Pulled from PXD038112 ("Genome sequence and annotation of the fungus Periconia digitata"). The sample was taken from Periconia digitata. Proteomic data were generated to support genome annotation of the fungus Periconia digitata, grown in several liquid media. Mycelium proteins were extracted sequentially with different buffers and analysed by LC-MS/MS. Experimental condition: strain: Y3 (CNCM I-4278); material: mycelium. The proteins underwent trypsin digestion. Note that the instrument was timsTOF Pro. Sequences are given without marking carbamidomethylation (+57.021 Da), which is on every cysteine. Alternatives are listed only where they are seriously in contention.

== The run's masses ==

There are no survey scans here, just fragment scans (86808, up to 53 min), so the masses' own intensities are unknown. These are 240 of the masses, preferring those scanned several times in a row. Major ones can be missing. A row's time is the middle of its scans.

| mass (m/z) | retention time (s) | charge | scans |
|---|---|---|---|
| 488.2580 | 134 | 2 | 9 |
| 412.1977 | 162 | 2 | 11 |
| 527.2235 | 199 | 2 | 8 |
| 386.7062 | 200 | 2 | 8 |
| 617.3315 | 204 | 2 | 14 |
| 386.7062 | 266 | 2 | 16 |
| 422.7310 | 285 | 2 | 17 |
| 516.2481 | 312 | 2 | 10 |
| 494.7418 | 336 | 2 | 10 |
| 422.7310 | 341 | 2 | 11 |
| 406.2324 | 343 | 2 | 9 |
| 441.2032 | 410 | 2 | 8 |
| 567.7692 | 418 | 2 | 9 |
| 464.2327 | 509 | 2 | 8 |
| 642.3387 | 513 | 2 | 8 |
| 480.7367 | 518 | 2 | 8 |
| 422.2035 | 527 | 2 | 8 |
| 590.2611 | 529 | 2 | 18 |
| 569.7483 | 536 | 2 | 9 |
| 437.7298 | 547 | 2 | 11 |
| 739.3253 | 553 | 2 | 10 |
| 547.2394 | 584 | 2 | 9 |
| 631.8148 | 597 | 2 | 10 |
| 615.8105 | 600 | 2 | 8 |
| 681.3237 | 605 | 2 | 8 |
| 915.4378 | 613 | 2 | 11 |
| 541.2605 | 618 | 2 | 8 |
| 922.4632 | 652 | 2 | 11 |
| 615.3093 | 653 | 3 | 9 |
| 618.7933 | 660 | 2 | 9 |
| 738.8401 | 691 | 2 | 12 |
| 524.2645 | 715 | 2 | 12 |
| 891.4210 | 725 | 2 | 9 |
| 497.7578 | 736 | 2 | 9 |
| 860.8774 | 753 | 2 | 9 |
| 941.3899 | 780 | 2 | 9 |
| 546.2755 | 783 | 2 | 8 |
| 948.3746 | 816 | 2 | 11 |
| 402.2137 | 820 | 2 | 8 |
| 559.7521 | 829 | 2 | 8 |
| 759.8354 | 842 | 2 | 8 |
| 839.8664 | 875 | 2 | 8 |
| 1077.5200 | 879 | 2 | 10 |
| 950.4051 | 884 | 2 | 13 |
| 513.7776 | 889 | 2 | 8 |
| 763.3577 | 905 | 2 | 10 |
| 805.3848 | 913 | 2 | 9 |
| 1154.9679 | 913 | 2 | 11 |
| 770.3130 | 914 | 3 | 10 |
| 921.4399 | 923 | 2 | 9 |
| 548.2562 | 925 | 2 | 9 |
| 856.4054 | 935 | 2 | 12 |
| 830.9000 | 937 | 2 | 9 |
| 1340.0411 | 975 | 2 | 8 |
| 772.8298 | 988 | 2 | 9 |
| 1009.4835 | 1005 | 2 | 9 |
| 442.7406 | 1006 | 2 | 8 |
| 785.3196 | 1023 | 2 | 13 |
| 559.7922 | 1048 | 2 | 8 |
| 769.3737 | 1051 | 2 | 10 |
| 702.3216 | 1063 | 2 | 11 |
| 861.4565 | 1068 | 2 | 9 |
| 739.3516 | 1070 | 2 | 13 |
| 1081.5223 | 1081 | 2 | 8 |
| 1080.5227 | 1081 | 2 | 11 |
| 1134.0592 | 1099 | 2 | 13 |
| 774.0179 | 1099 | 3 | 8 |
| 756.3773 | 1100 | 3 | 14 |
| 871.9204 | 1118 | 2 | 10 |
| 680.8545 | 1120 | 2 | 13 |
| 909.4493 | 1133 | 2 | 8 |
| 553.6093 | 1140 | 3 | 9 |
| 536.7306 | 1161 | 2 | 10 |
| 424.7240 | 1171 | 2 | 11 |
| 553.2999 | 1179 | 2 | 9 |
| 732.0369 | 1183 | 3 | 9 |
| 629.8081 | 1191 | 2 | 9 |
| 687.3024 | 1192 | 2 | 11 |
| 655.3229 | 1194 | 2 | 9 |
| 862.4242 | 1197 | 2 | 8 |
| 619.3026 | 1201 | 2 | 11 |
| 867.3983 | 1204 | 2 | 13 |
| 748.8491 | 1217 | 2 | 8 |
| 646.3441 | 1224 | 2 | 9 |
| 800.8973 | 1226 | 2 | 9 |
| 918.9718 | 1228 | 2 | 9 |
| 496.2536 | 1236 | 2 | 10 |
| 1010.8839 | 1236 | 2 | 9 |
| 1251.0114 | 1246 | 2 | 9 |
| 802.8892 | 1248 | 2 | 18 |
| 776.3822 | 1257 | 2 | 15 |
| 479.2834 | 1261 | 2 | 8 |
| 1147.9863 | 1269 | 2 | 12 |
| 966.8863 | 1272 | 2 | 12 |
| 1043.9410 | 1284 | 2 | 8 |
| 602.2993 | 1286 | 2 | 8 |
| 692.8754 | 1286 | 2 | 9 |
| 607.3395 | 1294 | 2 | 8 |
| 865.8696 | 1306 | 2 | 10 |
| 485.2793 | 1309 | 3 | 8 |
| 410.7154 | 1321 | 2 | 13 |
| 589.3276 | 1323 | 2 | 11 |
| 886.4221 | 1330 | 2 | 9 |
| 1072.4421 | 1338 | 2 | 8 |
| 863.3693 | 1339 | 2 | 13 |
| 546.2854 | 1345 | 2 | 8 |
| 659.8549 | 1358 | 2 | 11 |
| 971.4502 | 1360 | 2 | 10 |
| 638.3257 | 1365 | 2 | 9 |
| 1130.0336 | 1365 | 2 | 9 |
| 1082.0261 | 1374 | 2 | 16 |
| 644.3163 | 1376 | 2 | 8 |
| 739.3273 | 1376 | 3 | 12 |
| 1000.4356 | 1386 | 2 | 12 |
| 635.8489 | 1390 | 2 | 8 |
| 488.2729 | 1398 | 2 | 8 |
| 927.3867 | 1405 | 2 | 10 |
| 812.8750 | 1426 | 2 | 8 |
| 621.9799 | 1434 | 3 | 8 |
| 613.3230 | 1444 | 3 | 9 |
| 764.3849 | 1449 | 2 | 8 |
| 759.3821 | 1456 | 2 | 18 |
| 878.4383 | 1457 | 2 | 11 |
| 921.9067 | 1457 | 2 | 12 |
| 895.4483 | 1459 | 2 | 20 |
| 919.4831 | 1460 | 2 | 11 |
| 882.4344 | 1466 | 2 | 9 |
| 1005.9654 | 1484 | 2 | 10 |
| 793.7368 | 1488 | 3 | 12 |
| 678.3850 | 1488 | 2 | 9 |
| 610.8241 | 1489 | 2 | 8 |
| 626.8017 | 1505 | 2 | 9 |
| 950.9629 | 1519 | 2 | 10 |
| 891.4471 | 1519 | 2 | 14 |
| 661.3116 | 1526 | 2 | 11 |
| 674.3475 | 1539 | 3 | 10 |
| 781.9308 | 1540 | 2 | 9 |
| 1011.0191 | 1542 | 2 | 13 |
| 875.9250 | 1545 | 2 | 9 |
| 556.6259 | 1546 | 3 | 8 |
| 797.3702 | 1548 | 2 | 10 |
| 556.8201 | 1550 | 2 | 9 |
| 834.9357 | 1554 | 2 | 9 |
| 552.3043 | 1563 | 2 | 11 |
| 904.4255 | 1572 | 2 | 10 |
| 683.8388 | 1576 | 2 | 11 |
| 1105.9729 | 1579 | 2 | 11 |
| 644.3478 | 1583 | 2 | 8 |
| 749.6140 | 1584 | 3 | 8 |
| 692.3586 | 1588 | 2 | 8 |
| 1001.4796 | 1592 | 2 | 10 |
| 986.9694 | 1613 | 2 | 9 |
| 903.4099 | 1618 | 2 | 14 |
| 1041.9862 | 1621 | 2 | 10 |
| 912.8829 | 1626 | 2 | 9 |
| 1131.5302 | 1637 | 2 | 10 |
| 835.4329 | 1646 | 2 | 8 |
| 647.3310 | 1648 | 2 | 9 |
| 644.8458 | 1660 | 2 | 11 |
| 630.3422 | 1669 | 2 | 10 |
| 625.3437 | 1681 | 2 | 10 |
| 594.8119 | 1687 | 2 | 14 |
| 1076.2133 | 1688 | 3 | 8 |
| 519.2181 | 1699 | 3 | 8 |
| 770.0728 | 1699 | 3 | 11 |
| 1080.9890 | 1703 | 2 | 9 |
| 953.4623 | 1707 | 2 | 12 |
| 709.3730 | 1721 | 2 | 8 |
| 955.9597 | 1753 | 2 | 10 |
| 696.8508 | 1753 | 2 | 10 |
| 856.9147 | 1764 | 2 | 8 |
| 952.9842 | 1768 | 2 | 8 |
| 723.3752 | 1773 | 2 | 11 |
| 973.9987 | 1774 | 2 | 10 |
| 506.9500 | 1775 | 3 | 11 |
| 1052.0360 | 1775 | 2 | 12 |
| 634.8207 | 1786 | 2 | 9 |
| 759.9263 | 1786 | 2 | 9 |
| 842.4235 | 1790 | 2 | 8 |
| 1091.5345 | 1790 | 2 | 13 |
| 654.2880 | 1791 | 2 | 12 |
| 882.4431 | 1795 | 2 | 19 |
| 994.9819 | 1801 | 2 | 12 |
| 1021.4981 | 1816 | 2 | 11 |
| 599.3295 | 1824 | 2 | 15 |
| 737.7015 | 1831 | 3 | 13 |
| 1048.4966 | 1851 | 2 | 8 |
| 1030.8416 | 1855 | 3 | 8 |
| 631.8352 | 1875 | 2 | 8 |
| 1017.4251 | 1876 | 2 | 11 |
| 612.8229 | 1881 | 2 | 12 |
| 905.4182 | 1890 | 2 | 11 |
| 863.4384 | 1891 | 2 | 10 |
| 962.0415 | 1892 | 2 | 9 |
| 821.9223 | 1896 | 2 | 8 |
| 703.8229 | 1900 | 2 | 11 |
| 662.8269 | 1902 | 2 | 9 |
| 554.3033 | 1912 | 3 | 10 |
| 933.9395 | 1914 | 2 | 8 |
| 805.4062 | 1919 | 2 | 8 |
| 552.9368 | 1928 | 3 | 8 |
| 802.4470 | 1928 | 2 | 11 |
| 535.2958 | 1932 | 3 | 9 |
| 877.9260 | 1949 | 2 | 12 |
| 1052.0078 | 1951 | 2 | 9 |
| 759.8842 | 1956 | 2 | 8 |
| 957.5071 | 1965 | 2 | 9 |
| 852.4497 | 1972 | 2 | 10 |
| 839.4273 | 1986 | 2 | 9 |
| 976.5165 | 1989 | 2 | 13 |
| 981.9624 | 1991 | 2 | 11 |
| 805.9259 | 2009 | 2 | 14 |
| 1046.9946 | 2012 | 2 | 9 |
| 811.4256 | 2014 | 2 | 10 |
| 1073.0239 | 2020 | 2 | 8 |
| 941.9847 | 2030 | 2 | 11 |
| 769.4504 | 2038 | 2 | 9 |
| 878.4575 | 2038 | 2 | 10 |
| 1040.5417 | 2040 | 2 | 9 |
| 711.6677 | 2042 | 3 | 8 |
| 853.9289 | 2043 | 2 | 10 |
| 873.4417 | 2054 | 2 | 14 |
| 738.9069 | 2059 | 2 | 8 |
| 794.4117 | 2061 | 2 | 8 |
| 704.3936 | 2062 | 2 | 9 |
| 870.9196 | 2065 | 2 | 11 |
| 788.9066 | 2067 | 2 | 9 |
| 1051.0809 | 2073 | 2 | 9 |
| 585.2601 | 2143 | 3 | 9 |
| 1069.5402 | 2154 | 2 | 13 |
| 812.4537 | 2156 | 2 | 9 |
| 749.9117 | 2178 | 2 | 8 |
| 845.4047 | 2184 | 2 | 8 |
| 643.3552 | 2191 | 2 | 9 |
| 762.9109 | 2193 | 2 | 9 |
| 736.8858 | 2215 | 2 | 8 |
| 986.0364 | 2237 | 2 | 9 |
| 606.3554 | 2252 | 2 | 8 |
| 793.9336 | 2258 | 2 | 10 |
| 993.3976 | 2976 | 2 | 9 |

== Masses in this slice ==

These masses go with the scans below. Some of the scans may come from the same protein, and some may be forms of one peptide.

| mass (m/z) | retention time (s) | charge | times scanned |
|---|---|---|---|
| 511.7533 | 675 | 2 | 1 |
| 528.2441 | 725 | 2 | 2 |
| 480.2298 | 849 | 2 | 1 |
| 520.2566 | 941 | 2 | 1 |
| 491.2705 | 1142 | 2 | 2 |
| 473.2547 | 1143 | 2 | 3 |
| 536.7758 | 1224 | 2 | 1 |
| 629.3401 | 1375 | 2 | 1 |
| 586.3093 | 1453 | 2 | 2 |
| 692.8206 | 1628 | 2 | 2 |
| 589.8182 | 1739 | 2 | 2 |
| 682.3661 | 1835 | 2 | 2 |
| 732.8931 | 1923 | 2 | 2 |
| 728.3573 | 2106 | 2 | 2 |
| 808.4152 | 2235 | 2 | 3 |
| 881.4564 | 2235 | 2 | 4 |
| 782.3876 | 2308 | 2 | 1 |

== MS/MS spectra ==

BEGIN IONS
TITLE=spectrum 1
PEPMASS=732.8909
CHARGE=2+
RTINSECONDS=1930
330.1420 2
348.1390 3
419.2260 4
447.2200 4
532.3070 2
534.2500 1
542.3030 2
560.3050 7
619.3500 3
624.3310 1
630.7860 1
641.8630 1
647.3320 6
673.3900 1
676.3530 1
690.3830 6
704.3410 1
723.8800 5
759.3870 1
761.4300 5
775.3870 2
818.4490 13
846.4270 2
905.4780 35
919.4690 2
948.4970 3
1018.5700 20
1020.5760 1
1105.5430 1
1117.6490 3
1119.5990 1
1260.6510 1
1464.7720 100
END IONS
Peak identities:
330.1420 → b3-H2O
419.2260 → a4
447.2200 → b4
532.3070 → a5
542.3030 → b5-H2O
560.3050 → b5
619.3500 → y5
647.3320 → b6
690.3830 → y6
704.3410 → b7
723.8800 → p-H2O 2+
761.4300 → y7
775.3870 → b8
818.4490 → y8
846.4270 → b9
905.4780 → y9
1018.5700 → y10
1117.6490 → y11
1464.7720 → p
Call: PSYVLSGAAMTVIR
Conf.: 0.99

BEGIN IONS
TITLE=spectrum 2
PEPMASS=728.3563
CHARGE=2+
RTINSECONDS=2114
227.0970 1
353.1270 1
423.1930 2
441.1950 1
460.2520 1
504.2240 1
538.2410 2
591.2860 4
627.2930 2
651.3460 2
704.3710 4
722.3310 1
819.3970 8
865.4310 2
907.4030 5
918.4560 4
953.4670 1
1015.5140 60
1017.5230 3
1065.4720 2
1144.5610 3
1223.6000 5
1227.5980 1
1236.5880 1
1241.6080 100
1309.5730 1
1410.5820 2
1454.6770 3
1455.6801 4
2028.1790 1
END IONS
Peak identities:
441.1950 → b4
460.2520 → y4
538.2410 → b5
591.2860 → y5
704.3710 → y6
819.3970 → y7
865.4310 → b8
918.4560 → y8
1015.5140 → y9
1144.5610 → y10
1223.6000 → y11-H2O
1241.6080 → y11
Call: DVPEPVDLMAVDR
Conf.: 0.99

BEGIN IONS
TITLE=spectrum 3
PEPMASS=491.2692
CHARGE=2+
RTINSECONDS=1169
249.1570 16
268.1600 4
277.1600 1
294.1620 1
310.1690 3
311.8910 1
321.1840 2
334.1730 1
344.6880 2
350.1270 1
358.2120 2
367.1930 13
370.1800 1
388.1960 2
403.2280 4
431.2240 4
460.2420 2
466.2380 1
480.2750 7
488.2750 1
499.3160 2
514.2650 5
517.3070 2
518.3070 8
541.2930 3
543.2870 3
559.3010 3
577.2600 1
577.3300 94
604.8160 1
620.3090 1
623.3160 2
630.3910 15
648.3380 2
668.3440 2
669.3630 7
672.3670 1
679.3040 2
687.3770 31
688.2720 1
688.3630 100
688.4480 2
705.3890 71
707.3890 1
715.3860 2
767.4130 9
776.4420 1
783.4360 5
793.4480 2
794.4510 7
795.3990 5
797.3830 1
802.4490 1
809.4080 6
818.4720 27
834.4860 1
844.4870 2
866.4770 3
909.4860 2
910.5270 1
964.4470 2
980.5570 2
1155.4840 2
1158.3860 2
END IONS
Peak identities:
249.1570 → a2
334.1730 → int(LGY)
344.6880 → y6-NH3 2+
367.1930 → y3
431.2240 → int(PLGY)
480.2750 → y4
577.3300 → y5
672.3670 → b6
688.3630 → y6-NH3
705.3890 → y6
818.4720 → y7
Call: YIQPLGYK
Conf.: 0.99

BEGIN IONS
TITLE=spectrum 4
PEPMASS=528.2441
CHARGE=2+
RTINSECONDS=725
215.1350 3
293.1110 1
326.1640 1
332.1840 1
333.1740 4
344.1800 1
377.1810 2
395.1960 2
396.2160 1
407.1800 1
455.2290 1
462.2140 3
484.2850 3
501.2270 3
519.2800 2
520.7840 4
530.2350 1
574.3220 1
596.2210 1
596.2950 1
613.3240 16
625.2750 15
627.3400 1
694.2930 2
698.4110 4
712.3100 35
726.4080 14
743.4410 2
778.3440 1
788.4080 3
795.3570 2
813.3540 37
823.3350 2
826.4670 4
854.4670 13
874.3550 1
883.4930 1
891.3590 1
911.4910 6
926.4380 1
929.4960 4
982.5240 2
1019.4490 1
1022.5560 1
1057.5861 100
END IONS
Peak identities:
215.1350 → a2
326.1640 → b3-H2O
333.1740 → y3
344.1800 → b3
407.1800 → y7 2+
462.2140 → y4
625.2750 → y5
694.2930 → y6-H2O
712.3100 → y6
813.3540 → y7
891.3590 → b8-H2O
926.4380 → y8
Call: ELTSYEDAK
Conf.: 0.99

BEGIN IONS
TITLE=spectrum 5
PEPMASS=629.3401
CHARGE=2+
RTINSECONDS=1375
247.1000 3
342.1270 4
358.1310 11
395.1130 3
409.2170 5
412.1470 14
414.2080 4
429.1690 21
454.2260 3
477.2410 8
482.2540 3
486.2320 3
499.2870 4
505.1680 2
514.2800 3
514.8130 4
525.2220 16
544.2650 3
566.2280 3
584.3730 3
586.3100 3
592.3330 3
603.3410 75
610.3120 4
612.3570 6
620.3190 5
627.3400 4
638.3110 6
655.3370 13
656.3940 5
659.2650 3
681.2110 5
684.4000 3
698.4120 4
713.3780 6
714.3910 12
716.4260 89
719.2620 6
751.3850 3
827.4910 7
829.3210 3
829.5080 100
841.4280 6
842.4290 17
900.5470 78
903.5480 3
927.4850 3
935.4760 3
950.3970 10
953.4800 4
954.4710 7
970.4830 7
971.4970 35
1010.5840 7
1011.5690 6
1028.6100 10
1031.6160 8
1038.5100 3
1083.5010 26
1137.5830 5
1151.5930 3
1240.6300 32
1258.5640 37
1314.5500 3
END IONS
Peak identities:
358.1310 → b3
412.1470 → b4-NH3
429.1690 → b4
499.2870 → y5-NH3
514.8130 → y10 2+
525.2220 → b5-NH3
586.3100 → y6-NH3
603.3410 → y6
627.3400 → a6
638.3110 → b6-NH3
655.3370 → b6
698.4120 → y7-H2O
716.4260 → y7
829.5080 → y8
900.5470 → y9
1010.5840 → y10-H2O
1011.5690 → y10-NH3
1028.6100 → y10
Call: DNQALLSQGIAK
Conf.: 0.90

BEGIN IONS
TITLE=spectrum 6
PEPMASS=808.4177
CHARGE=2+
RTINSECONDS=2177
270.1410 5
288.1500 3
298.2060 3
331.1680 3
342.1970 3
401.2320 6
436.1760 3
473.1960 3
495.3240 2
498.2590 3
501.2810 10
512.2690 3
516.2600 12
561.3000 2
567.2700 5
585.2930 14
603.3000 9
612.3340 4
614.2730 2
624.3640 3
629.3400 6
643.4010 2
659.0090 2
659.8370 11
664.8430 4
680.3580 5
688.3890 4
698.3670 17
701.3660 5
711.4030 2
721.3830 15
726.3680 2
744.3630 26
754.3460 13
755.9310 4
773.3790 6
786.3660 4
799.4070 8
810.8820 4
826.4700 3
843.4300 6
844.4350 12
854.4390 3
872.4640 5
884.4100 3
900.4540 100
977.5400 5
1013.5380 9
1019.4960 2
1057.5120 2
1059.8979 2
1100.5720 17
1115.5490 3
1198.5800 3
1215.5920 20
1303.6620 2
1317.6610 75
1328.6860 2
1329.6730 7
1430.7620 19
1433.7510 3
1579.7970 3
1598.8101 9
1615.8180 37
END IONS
Peak identities:
270.1410 → b3-H2O
288.1500 → b3
401.2320 → b4
498.2590 → b5-H2O
501.2810 → y4
516.2600 → b5
585.2930 → b6-H2O
603.3000 → b6
629.3400 → y5
664.8430 → y12 2+
698.3670 → b7-H2O
721.3830 → y13 2+
726.3680 → y6-H2O
744.3630 → y6
799.4070 → p-H2O 2+
843.4300 → y7
872.4640 → b9
900.4540 → y8
1013.5380 → y9
1100.5720 → y10
1115.5490 → b11
1198.5800 → y11-NH3
1215.5920 → y11
1328.6860 → y12
1615.8180 → p
Call: SSILDSIGVDQPAWK
Conf.: 0.99

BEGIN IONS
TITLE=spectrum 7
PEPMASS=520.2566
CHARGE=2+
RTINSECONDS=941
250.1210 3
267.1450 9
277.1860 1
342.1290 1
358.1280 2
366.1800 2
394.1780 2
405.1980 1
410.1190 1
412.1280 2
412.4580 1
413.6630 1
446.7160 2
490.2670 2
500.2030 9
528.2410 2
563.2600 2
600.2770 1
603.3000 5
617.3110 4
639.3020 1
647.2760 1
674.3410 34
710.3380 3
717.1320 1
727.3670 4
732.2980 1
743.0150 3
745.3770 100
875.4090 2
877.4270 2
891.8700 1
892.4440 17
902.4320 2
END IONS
Peak identities:
267.1450 → a2
366.1800 → b3
603.3000 → y5
674.3410 → y6
727.3670 → y7-H2O
745.3770 → y7
892.4440 → y8
Call: FFAANQDVK
Conf.: 0.99

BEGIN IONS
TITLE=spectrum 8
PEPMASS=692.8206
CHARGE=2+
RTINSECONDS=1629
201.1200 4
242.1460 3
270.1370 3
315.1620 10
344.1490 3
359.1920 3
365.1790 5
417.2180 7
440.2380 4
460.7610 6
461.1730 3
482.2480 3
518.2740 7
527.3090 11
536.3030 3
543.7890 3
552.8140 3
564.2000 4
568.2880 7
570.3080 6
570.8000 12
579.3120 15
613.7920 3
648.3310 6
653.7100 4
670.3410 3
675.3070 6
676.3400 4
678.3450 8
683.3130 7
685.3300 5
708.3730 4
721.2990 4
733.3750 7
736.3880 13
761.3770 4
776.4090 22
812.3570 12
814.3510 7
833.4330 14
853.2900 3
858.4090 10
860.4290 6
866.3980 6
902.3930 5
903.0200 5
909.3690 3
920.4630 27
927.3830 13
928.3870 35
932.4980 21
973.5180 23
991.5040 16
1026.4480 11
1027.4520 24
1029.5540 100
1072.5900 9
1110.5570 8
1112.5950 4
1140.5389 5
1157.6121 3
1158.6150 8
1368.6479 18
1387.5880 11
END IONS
Peak identities:
359.1920 → b4
568.2880 → y4
613.7920 → y10 2+
683.3130 → y5
812.3570 → y6
909.3690 → y7-H2O
927.3830 → y7
1026.4480 → y8
Call: ASSLVDEDYVMR
Conf.: 0.90

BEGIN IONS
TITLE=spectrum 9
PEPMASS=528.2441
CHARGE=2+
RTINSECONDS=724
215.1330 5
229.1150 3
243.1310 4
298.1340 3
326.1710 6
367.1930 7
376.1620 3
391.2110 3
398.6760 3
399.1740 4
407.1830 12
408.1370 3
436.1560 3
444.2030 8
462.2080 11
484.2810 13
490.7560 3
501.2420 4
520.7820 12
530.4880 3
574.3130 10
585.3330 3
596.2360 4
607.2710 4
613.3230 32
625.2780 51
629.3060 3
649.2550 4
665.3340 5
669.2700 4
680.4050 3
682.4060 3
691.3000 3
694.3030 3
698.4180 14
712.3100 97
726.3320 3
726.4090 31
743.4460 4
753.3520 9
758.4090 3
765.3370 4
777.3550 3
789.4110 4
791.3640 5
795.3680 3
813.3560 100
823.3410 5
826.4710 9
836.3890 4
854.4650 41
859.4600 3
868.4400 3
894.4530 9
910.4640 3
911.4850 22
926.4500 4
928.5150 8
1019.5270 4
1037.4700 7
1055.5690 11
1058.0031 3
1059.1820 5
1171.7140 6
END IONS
Same precursor as scan 4 and at about the same time. The peaks in common include scan 4's y5, y6, y7, y7 2+ and y8.
Peak identities:
243.1310 → b2
326.1710 → b3-H2O
407.1830 → y7 2+
408.1370 → int(YED)
444.2030 → y4-H2O
607.2710 → y5-H2O
625.2780 → y5
694.3030 → y6-H2O
712.3100 → y6
813.3560 → y7
926.4500 → y8
Call: ELTSYEDAK
Conf.: 0.99

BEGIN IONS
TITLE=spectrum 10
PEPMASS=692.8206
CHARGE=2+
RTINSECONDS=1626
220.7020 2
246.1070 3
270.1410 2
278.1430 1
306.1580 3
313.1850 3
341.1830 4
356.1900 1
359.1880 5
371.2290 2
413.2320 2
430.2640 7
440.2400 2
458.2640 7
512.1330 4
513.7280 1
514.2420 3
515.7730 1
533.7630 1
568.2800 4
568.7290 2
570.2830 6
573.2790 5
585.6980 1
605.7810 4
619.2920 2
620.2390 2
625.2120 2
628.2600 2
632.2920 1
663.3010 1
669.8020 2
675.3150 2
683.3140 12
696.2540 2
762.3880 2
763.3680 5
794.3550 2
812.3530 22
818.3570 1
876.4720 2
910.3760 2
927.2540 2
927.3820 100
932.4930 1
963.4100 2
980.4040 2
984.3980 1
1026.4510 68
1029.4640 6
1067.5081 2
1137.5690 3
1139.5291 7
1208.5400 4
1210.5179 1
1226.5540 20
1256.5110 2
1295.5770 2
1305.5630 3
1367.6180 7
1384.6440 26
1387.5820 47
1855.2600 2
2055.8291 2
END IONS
Same precursor as scan 8 and at about the same time. Recurring here: scan 8's b4, y4, y5, y6, y7 and y8.
Peak identities:
246.1070 → b3
306.1580 → y2
341.1830 → b4-H2O
359.1880 → b4
430.2640 → a5
440.2400 → b5-H2O
458.2640 → b5
513.7280 → y8 2+
568.2800 → y4
573.2790 → b6
683.3140 → y5
794.3550 → y6-H2O
812.3530 → y6
927.3820 → y7
980.4040 → b9
1026.4510 → y8
1139.5291 → y9
1208.5400 → y10-H2O
1210.5179 → b11
1226.5540 → y10
1295.5770 → y11-H2O
Call: ASSLVDEDYVMR
Conf.: 0.99

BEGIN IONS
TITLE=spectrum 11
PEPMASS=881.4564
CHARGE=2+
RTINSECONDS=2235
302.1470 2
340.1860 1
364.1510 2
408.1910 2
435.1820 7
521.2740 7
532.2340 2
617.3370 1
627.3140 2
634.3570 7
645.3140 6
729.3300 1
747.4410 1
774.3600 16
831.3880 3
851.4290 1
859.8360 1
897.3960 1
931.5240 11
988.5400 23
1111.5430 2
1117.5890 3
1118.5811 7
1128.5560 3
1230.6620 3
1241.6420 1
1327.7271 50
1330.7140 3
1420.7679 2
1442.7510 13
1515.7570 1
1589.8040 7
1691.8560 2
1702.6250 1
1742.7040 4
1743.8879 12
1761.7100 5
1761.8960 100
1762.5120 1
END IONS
Peak identities:
302.1470 → b3-H2O
340.1860 → int(PIE)
364.1510 → int(TFD)
408.1910 → y3
435.1820 → b4
521.2740 → y4
532.2340 → b5
617.3370 → y5-NH3
627.3140 → b6-H2O
634.3570 → y5
645.3140 → b6
747.4410 → y6
774.3600 → b7
831.3880 → b8
931.5240 → y8
988.5400 → y9
1117.5890 → y10
1128.5560 → b11
1230.6620 → y11
1241.6420 → b12
1327.7271 → y12
1442.7510 → y13
1589.8040 → y14
1761.8960 → p
Call: ATFDPIEGPSIILCTK
Conf.: 0.99

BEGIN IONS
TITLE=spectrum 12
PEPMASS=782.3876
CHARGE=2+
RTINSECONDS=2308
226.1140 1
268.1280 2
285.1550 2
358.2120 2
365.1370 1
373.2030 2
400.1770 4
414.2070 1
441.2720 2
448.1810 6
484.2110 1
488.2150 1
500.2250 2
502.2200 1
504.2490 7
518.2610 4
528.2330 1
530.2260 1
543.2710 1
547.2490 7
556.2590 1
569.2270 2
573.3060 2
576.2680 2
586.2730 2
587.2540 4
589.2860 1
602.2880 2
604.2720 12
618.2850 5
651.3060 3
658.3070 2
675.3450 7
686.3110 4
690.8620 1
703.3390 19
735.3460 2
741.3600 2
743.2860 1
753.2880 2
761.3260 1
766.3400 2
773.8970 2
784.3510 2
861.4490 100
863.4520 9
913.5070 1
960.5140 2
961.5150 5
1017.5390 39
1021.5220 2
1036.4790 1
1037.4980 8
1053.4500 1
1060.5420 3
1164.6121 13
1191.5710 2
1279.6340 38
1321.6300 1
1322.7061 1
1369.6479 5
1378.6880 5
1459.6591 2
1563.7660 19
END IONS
Peak identities:
268.1280 → b3-NH3
285.1550 → b3
358.2120 → int(PLF)
373.2030 → y3
400.1770 → b4
504.2490 → y4
530.2260 → b5-NH3
547.2490 → b5
586.2730 → b6-H2O
587.2540 → b6-NH3
604.2720 → b6
651.3060 → y5
675.3450 → a7
686.3110 → b7-NH3
703.3390 → b7
773.8970 → p-NH3 2+
861.4490 → y7
960.5140 → y8
1017.5390 → y9
1060.5420 → b10
1164.6121 → y10
1191.5710 → b11
1279.6340 → y11
1378.6880 → y12
Call: NAVDFGVPLFMEPK
Conf.: 0.99

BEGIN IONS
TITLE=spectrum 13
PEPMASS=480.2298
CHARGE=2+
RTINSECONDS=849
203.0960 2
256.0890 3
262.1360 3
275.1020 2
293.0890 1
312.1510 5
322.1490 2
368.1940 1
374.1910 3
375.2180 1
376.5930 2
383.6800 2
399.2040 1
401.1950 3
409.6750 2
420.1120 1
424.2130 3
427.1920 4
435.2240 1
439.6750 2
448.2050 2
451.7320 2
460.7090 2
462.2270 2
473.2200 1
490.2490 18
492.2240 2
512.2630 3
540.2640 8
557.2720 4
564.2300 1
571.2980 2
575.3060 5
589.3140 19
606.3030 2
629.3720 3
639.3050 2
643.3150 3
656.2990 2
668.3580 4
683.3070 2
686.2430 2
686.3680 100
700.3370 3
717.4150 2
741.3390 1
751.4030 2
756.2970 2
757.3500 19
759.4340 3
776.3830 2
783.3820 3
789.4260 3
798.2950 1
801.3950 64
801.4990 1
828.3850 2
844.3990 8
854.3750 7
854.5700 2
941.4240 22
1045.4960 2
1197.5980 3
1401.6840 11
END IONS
Peak identities:
256.0890 → b3-H2O
262.1360 → y2
312.1510 → int(DPV)
375.2180 → y3
401.1950 → y7 2+
451.7320 → y8 2+
473.2200 → y4-NH3
490.2490 → y4
540.2640 → int(PVDID)
571.2980 → y5-H2O
589.3140 → y5
668.3580 → y6-H2O
686.3680 → y6
783.3820 → y7-H2O
801.3950 → y7
Call: GTDPVDIDK
Conf.: 0.99

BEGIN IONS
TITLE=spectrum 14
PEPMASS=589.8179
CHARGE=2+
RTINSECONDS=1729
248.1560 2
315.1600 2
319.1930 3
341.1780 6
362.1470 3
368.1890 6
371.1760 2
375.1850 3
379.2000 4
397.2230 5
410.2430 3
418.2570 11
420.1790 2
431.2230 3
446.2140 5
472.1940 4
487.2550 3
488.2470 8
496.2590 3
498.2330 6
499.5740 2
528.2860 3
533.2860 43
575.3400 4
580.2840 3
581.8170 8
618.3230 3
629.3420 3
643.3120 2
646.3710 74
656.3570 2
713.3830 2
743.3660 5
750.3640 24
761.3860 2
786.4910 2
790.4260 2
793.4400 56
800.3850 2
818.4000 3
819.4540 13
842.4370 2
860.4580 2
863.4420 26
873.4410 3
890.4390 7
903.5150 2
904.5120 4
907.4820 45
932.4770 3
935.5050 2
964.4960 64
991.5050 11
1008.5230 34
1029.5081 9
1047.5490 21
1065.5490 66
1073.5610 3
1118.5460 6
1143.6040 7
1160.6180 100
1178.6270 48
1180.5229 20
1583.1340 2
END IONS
Peak identities:
248.1560 → y2
319.1930 → y3
368.1890 → b4-H2O
397.2230 → y7 2+
418.2570 → y4
496.2590 → y9-NH3 2+
533.2860 → y5
629.3420 → y6-NH3
646.3710 → y6
743.3660 → b7-H2O
761.3860 → b7
793.4400 → y7
842.4370 → b8-H2O
860.4580 → b8
890.4390 → y8-NH3
907.4820 → y8
991.5050 → y9-NH3
1008.5230 → y9
1047.5490 → y10-H2O
1065.5490 → y10
1178.6270 → p
Call: LGTNFIDVATK
Conf.: 0.99

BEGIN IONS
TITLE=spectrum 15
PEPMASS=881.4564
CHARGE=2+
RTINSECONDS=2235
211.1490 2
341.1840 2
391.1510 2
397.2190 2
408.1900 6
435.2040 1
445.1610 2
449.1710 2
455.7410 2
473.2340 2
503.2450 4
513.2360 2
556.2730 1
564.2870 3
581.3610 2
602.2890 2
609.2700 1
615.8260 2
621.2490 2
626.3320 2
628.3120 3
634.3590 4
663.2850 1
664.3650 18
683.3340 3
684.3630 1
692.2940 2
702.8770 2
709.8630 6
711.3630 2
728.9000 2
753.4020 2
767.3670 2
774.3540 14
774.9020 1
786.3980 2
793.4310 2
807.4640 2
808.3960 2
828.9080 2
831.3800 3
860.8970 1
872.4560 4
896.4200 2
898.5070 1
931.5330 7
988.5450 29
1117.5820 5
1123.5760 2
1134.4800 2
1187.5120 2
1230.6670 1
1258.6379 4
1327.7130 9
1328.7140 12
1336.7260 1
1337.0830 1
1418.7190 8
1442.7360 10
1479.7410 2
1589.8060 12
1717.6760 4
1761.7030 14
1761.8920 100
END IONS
Same precursor as scan 11 and at about the same time. Shared peaks include that scan's y5, y8, y9, y10, y11, y12, y13 and y14.
Peak identities:
408.1900 → y3
473.2340 → int(FDPI)
615.8260 → y11 2+
634.3590 → y5
664.3650 → y12 2+
774.3540 → b7
786.3980 → y14-H2O 2+
831.3800 → b8
872.4560 → p-H2O 2+
931.5330 → y8
988.5450 → y9
1117.5820 → y10
1230.6670 → y11
1327.7130 → y12
1328.7140 → y12 isotope
1336.7260 → b13-H2O
1442.7360 → y13
1589.8060 → y14
1761.8920 → p
Call: ATFDPIEGPSIILCTK
Conf.: 0.99

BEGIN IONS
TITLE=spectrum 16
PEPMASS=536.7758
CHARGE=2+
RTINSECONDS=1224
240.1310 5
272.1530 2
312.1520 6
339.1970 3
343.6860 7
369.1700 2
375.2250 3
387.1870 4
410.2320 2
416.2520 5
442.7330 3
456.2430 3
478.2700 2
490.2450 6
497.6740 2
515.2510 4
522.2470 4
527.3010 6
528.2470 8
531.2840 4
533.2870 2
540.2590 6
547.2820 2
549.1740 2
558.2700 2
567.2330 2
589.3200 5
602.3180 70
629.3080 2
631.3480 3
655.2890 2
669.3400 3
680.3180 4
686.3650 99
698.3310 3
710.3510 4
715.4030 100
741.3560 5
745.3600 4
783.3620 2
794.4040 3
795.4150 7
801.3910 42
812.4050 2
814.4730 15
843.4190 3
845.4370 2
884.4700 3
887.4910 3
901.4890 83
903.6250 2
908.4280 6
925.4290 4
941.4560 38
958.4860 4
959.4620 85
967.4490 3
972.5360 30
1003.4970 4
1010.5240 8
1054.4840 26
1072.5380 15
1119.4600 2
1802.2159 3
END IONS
Compared with scan 13, this peptide measures about 113.09 Da heavier. Shared peaks include that scan's y3, y4, y5, y6 and y7.
Peak identities:
312.1520 → int(DPV)
343.6860 → y6 2+
369.1700 → b4-H2O
375.2250 → y3
387.1870 → b4
490.2450 → y4
540.2590 → int(PVDID)
589.3200 → y5
669.3400 → y6-NH3
680.3180 → b7-H2O
686.3650 → y6
698.3310 → b7
801.3910 → y7
908.4280 → b9-H2O
941.4560 → y9-H2O
959.4620 → y9
1072.5380 → p
Call: LGTDPVDIDK
Conf.: 0.99

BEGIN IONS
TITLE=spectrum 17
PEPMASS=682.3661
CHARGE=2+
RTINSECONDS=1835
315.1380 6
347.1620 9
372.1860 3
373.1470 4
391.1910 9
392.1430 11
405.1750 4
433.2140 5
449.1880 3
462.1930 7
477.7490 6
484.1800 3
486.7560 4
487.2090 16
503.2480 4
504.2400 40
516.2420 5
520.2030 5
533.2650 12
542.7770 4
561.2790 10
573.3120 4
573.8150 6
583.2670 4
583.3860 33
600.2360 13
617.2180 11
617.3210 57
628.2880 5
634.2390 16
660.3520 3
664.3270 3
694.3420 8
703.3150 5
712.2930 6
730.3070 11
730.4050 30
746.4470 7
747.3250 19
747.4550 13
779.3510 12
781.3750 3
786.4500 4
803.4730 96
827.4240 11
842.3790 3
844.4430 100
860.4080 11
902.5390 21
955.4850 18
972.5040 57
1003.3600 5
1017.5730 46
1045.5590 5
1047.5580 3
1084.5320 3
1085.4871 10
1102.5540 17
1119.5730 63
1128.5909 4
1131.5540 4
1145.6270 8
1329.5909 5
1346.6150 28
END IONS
Peak identities:
347.1620 → b3
462.1930 → b4
573.3120 → y10 2+
583.3860 → y5
746.4470 → y6
786.4500 → y7-NH3
803.4730 → y7
902.5390 → y8
1017.5730 → y9
1128.5909 → y10-NH3
1145.6270 → y10
Call: FAQDVGYPVLVR
Conf.: 0.99

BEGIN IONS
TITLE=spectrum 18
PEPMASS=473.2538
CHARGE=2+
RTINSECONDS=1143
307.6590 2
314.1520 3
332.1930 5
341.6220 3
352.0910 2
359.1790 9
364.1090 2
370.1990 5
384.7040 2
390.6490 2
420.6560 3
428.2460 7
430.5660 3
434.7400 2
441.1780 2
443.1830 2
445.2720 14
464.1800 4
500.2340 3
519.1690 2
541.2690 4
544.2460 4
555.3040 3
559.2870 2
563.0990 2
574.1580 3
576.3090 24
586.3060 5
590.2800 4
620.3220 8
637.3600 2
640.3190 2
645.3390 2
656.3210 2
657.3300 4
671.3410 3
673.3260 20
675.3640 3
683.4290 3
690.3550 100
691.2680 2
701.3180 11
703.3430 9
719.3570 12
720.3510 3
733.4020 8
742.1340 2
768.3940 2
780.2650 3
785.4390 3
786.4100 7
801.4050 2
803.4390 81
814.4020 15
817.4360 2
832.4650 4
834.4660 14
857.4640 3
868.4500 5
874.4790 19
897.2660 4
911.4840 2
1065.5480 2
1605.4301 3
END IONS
Peak identities:
332.1930 → y3
370.1990 → b4
428.2460 → y4-NH3
445.2720 → y4
559.2870 → y5-NH3
576.3090 → y5
673.3260 → y6-NH3
690.3550 → y6
786.4100 → y7-NH3
803.4390 → y7
857.4640 → y8-NH3
874.4790 → y8
Call: AALNMLNAK
Conf.: 0.98

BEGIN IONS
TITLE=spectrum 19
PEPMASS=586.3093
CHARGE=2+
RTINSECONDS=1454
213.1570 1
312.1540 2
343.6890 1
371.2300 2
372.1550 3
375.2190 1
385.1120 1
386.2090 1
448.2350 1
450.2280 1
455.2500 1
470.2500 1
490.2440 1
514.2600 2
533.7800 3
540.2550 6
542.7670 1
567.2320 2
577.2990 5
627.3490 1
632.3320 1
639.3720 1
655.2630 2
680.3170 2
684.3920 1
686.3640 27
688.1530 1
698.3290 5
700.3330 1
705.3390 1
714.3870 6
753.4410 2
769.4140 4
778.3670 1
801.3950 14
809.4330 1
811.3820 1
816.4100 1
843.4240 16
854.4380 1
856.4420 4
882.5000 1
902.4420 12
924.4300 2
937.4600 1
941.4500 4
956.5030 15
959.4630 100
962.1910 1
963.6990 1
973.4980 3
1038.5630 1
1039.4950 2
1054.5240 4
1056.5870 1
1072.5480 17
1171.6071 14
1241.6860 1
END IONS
Relative to scan 16, this peptide measures about 99.07 Da heavier. Recurring here: that scan's y3, y4, y6, y6 2+, y7 and y9.
Peak identities:
213.1570 → b2
312.1540 → int(DPV)
343.6890 → y6 2+
371.2300 → b4
375.2190 → y3
490.2440 → y4
577.2990 → p-H2O 2+
686.3640 → y6
801.3950 → y7
902.4420 → y8
941.4500 → y9-H2O
959.4630 → y9
1054.5240 → y10-H2O
1072.5480 → y10
1171.6071 → p
Call: VLGTDPVDIDK
Conf.: 0.99

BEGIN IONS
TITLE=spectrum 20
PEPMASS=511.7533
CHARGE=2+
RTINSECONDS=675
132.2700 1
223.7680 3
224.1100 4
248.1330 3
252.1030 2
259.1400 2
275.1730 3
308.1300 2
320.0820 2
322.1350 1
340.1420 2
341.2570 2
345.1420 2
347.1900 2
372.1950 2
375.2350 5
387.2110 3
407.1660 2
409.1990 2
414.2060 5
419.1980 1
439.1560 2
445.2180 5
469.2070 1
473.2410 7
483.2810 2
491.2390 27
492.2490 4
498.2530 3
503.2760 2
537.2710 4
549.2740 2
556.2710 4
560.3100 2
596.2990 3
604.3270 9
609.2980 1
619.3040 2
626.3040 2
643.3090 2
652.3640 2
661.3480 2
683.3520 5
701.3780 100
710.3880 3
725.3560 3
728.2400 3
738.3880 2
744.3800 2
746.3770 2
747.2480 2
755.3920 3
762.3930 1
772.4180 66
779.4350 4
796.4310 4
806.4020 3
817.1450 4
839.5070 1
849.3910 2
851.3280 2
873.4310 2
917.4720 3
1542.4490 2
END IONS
Peak identities:
275.1730 → y2
322.1350 → b3
419.1980 → b4
473.2410 → y4-H2O
491.2390 → y4
604.3270 → y5
619.3040 → b6
701.3780 → y6
755.3920 → y7-NH3
772.4180 → y7
917.4720 → y8-H2O
Call: SYAPISEQK
Conf.: 0.98

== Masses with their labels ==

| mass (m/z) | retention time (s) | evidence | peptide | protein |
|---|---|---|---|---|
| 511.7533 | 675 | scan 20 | SYAPISEQK | Mannose-6-phosphate isomerase (A0A9W4UB60) |
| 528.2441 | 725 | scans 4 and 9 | ELTSYEDAK | Carbamoyl phosphate synthase arginine-specific large chain, mitochondrial (A0A9W4U9L6) |
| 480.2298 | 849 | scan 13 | GTDPVDIDK | Carbamoyl phosphate synthase arginine-specific large chain, mitochondrial (A0A9W4U9L6) |
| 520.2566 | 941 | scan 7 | FFAANQDVK | Carbamoyl phosphate synthase arginine-specific large chain, mitochondrial (A0A9W4U9L6) |
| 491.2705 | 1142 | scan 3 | YIQPLGYK | Carbamoyl phosphate synthase arginine-specific large chain, mitochondrial (A0A9W4U9L6) |
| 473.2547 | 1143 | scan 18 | AALNMLNAK | Mannose-6-phosphate isomerase (A0A9W4UB60) |
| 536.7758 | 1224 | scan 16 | LGTDPVDIDK | Carbamoyl phosphate synthase arginine-specific large chain, mitochondrial (A0A9W4U9L6) |
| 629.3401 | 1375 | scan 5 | DNQALLSQGIAK | Mannose-6-phosphate isomerase (A0A9W4UB60) |
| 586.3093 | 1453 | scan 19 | VLGTDPVDIDK | Carbamoyl phosphate synthase arginine-specific large chain, mitochondrial (A0A9W4U9L6) |
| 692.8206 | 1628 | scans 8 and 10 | ASSLVDEDYVMR | Carbamoyl phosphate synthase arginine-specific large chain, mitochondrial (A0A9W4U9L6) |
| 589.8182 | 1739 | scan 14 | LGTNFIDVATK | Carbamoyl phosphate synthase arginine-specific large chain, mitochondrial (A0A9W4U9L6) |
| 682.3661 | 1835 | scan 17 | FAQDVGYPVLVR | Carbamoyl phosphate synthase arginine-specific large chain, mitochondrial (A0A9W4U9L6) |
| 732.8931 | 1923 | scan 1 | PSYVLSGAAMTVIR | Carbamoyl phosphate synthase arginine-specific large chain, mitochondrial (A0A9W4U9L6) |
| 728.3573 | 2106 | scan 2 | DVPEPVDLMAVDR | Carbamoyl phosphate synthase arginine-specific large chain, mitochondrial (A0A9W4U9L6) |
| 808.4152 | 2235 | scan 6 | SSILDSIGVDQPAWK | Carbamoyl phosphate synthase arginine-specific large chain, mitochondrial (A0A9W4U9L6) |
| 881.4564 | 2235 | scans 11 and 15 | ATFDPIEGPSIILCTK | Mannose-6-phosphate isomerase (A0A9W4UB60) |
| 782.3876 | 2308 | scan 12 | NAVDFGVPLFMEPK | Carbamoyl phosphate synthase arginine-specific large chain, mitochondrial (A0A9W4U9L6) |

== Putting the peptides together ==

- Scans 1, 2, 3, 4, 6, 7, 8, 9, 10, 12, 13, 14, 16, 17 and 19: 13 peptides of Carbamoyl phosphate synthase arginine-specific large chain, mitochondrial (PDIGIT_LOCUS4628, A0A9W4U9L6). These scans cover residues 738-748, 756-779, 781-806, 939-949, 955-967, 1046-1062, 1107-1118 and 1120-1133 of its 1168 residues.
- Scans 5, 11, 15, 18 and 20: 4 peptides of Mannose-6-phosphate isomerase (PDIGIT_LOCUS5715, A0A9W4UB60). These scans cover residues 75-86, 327-335 and 372-396 of its 450 residues.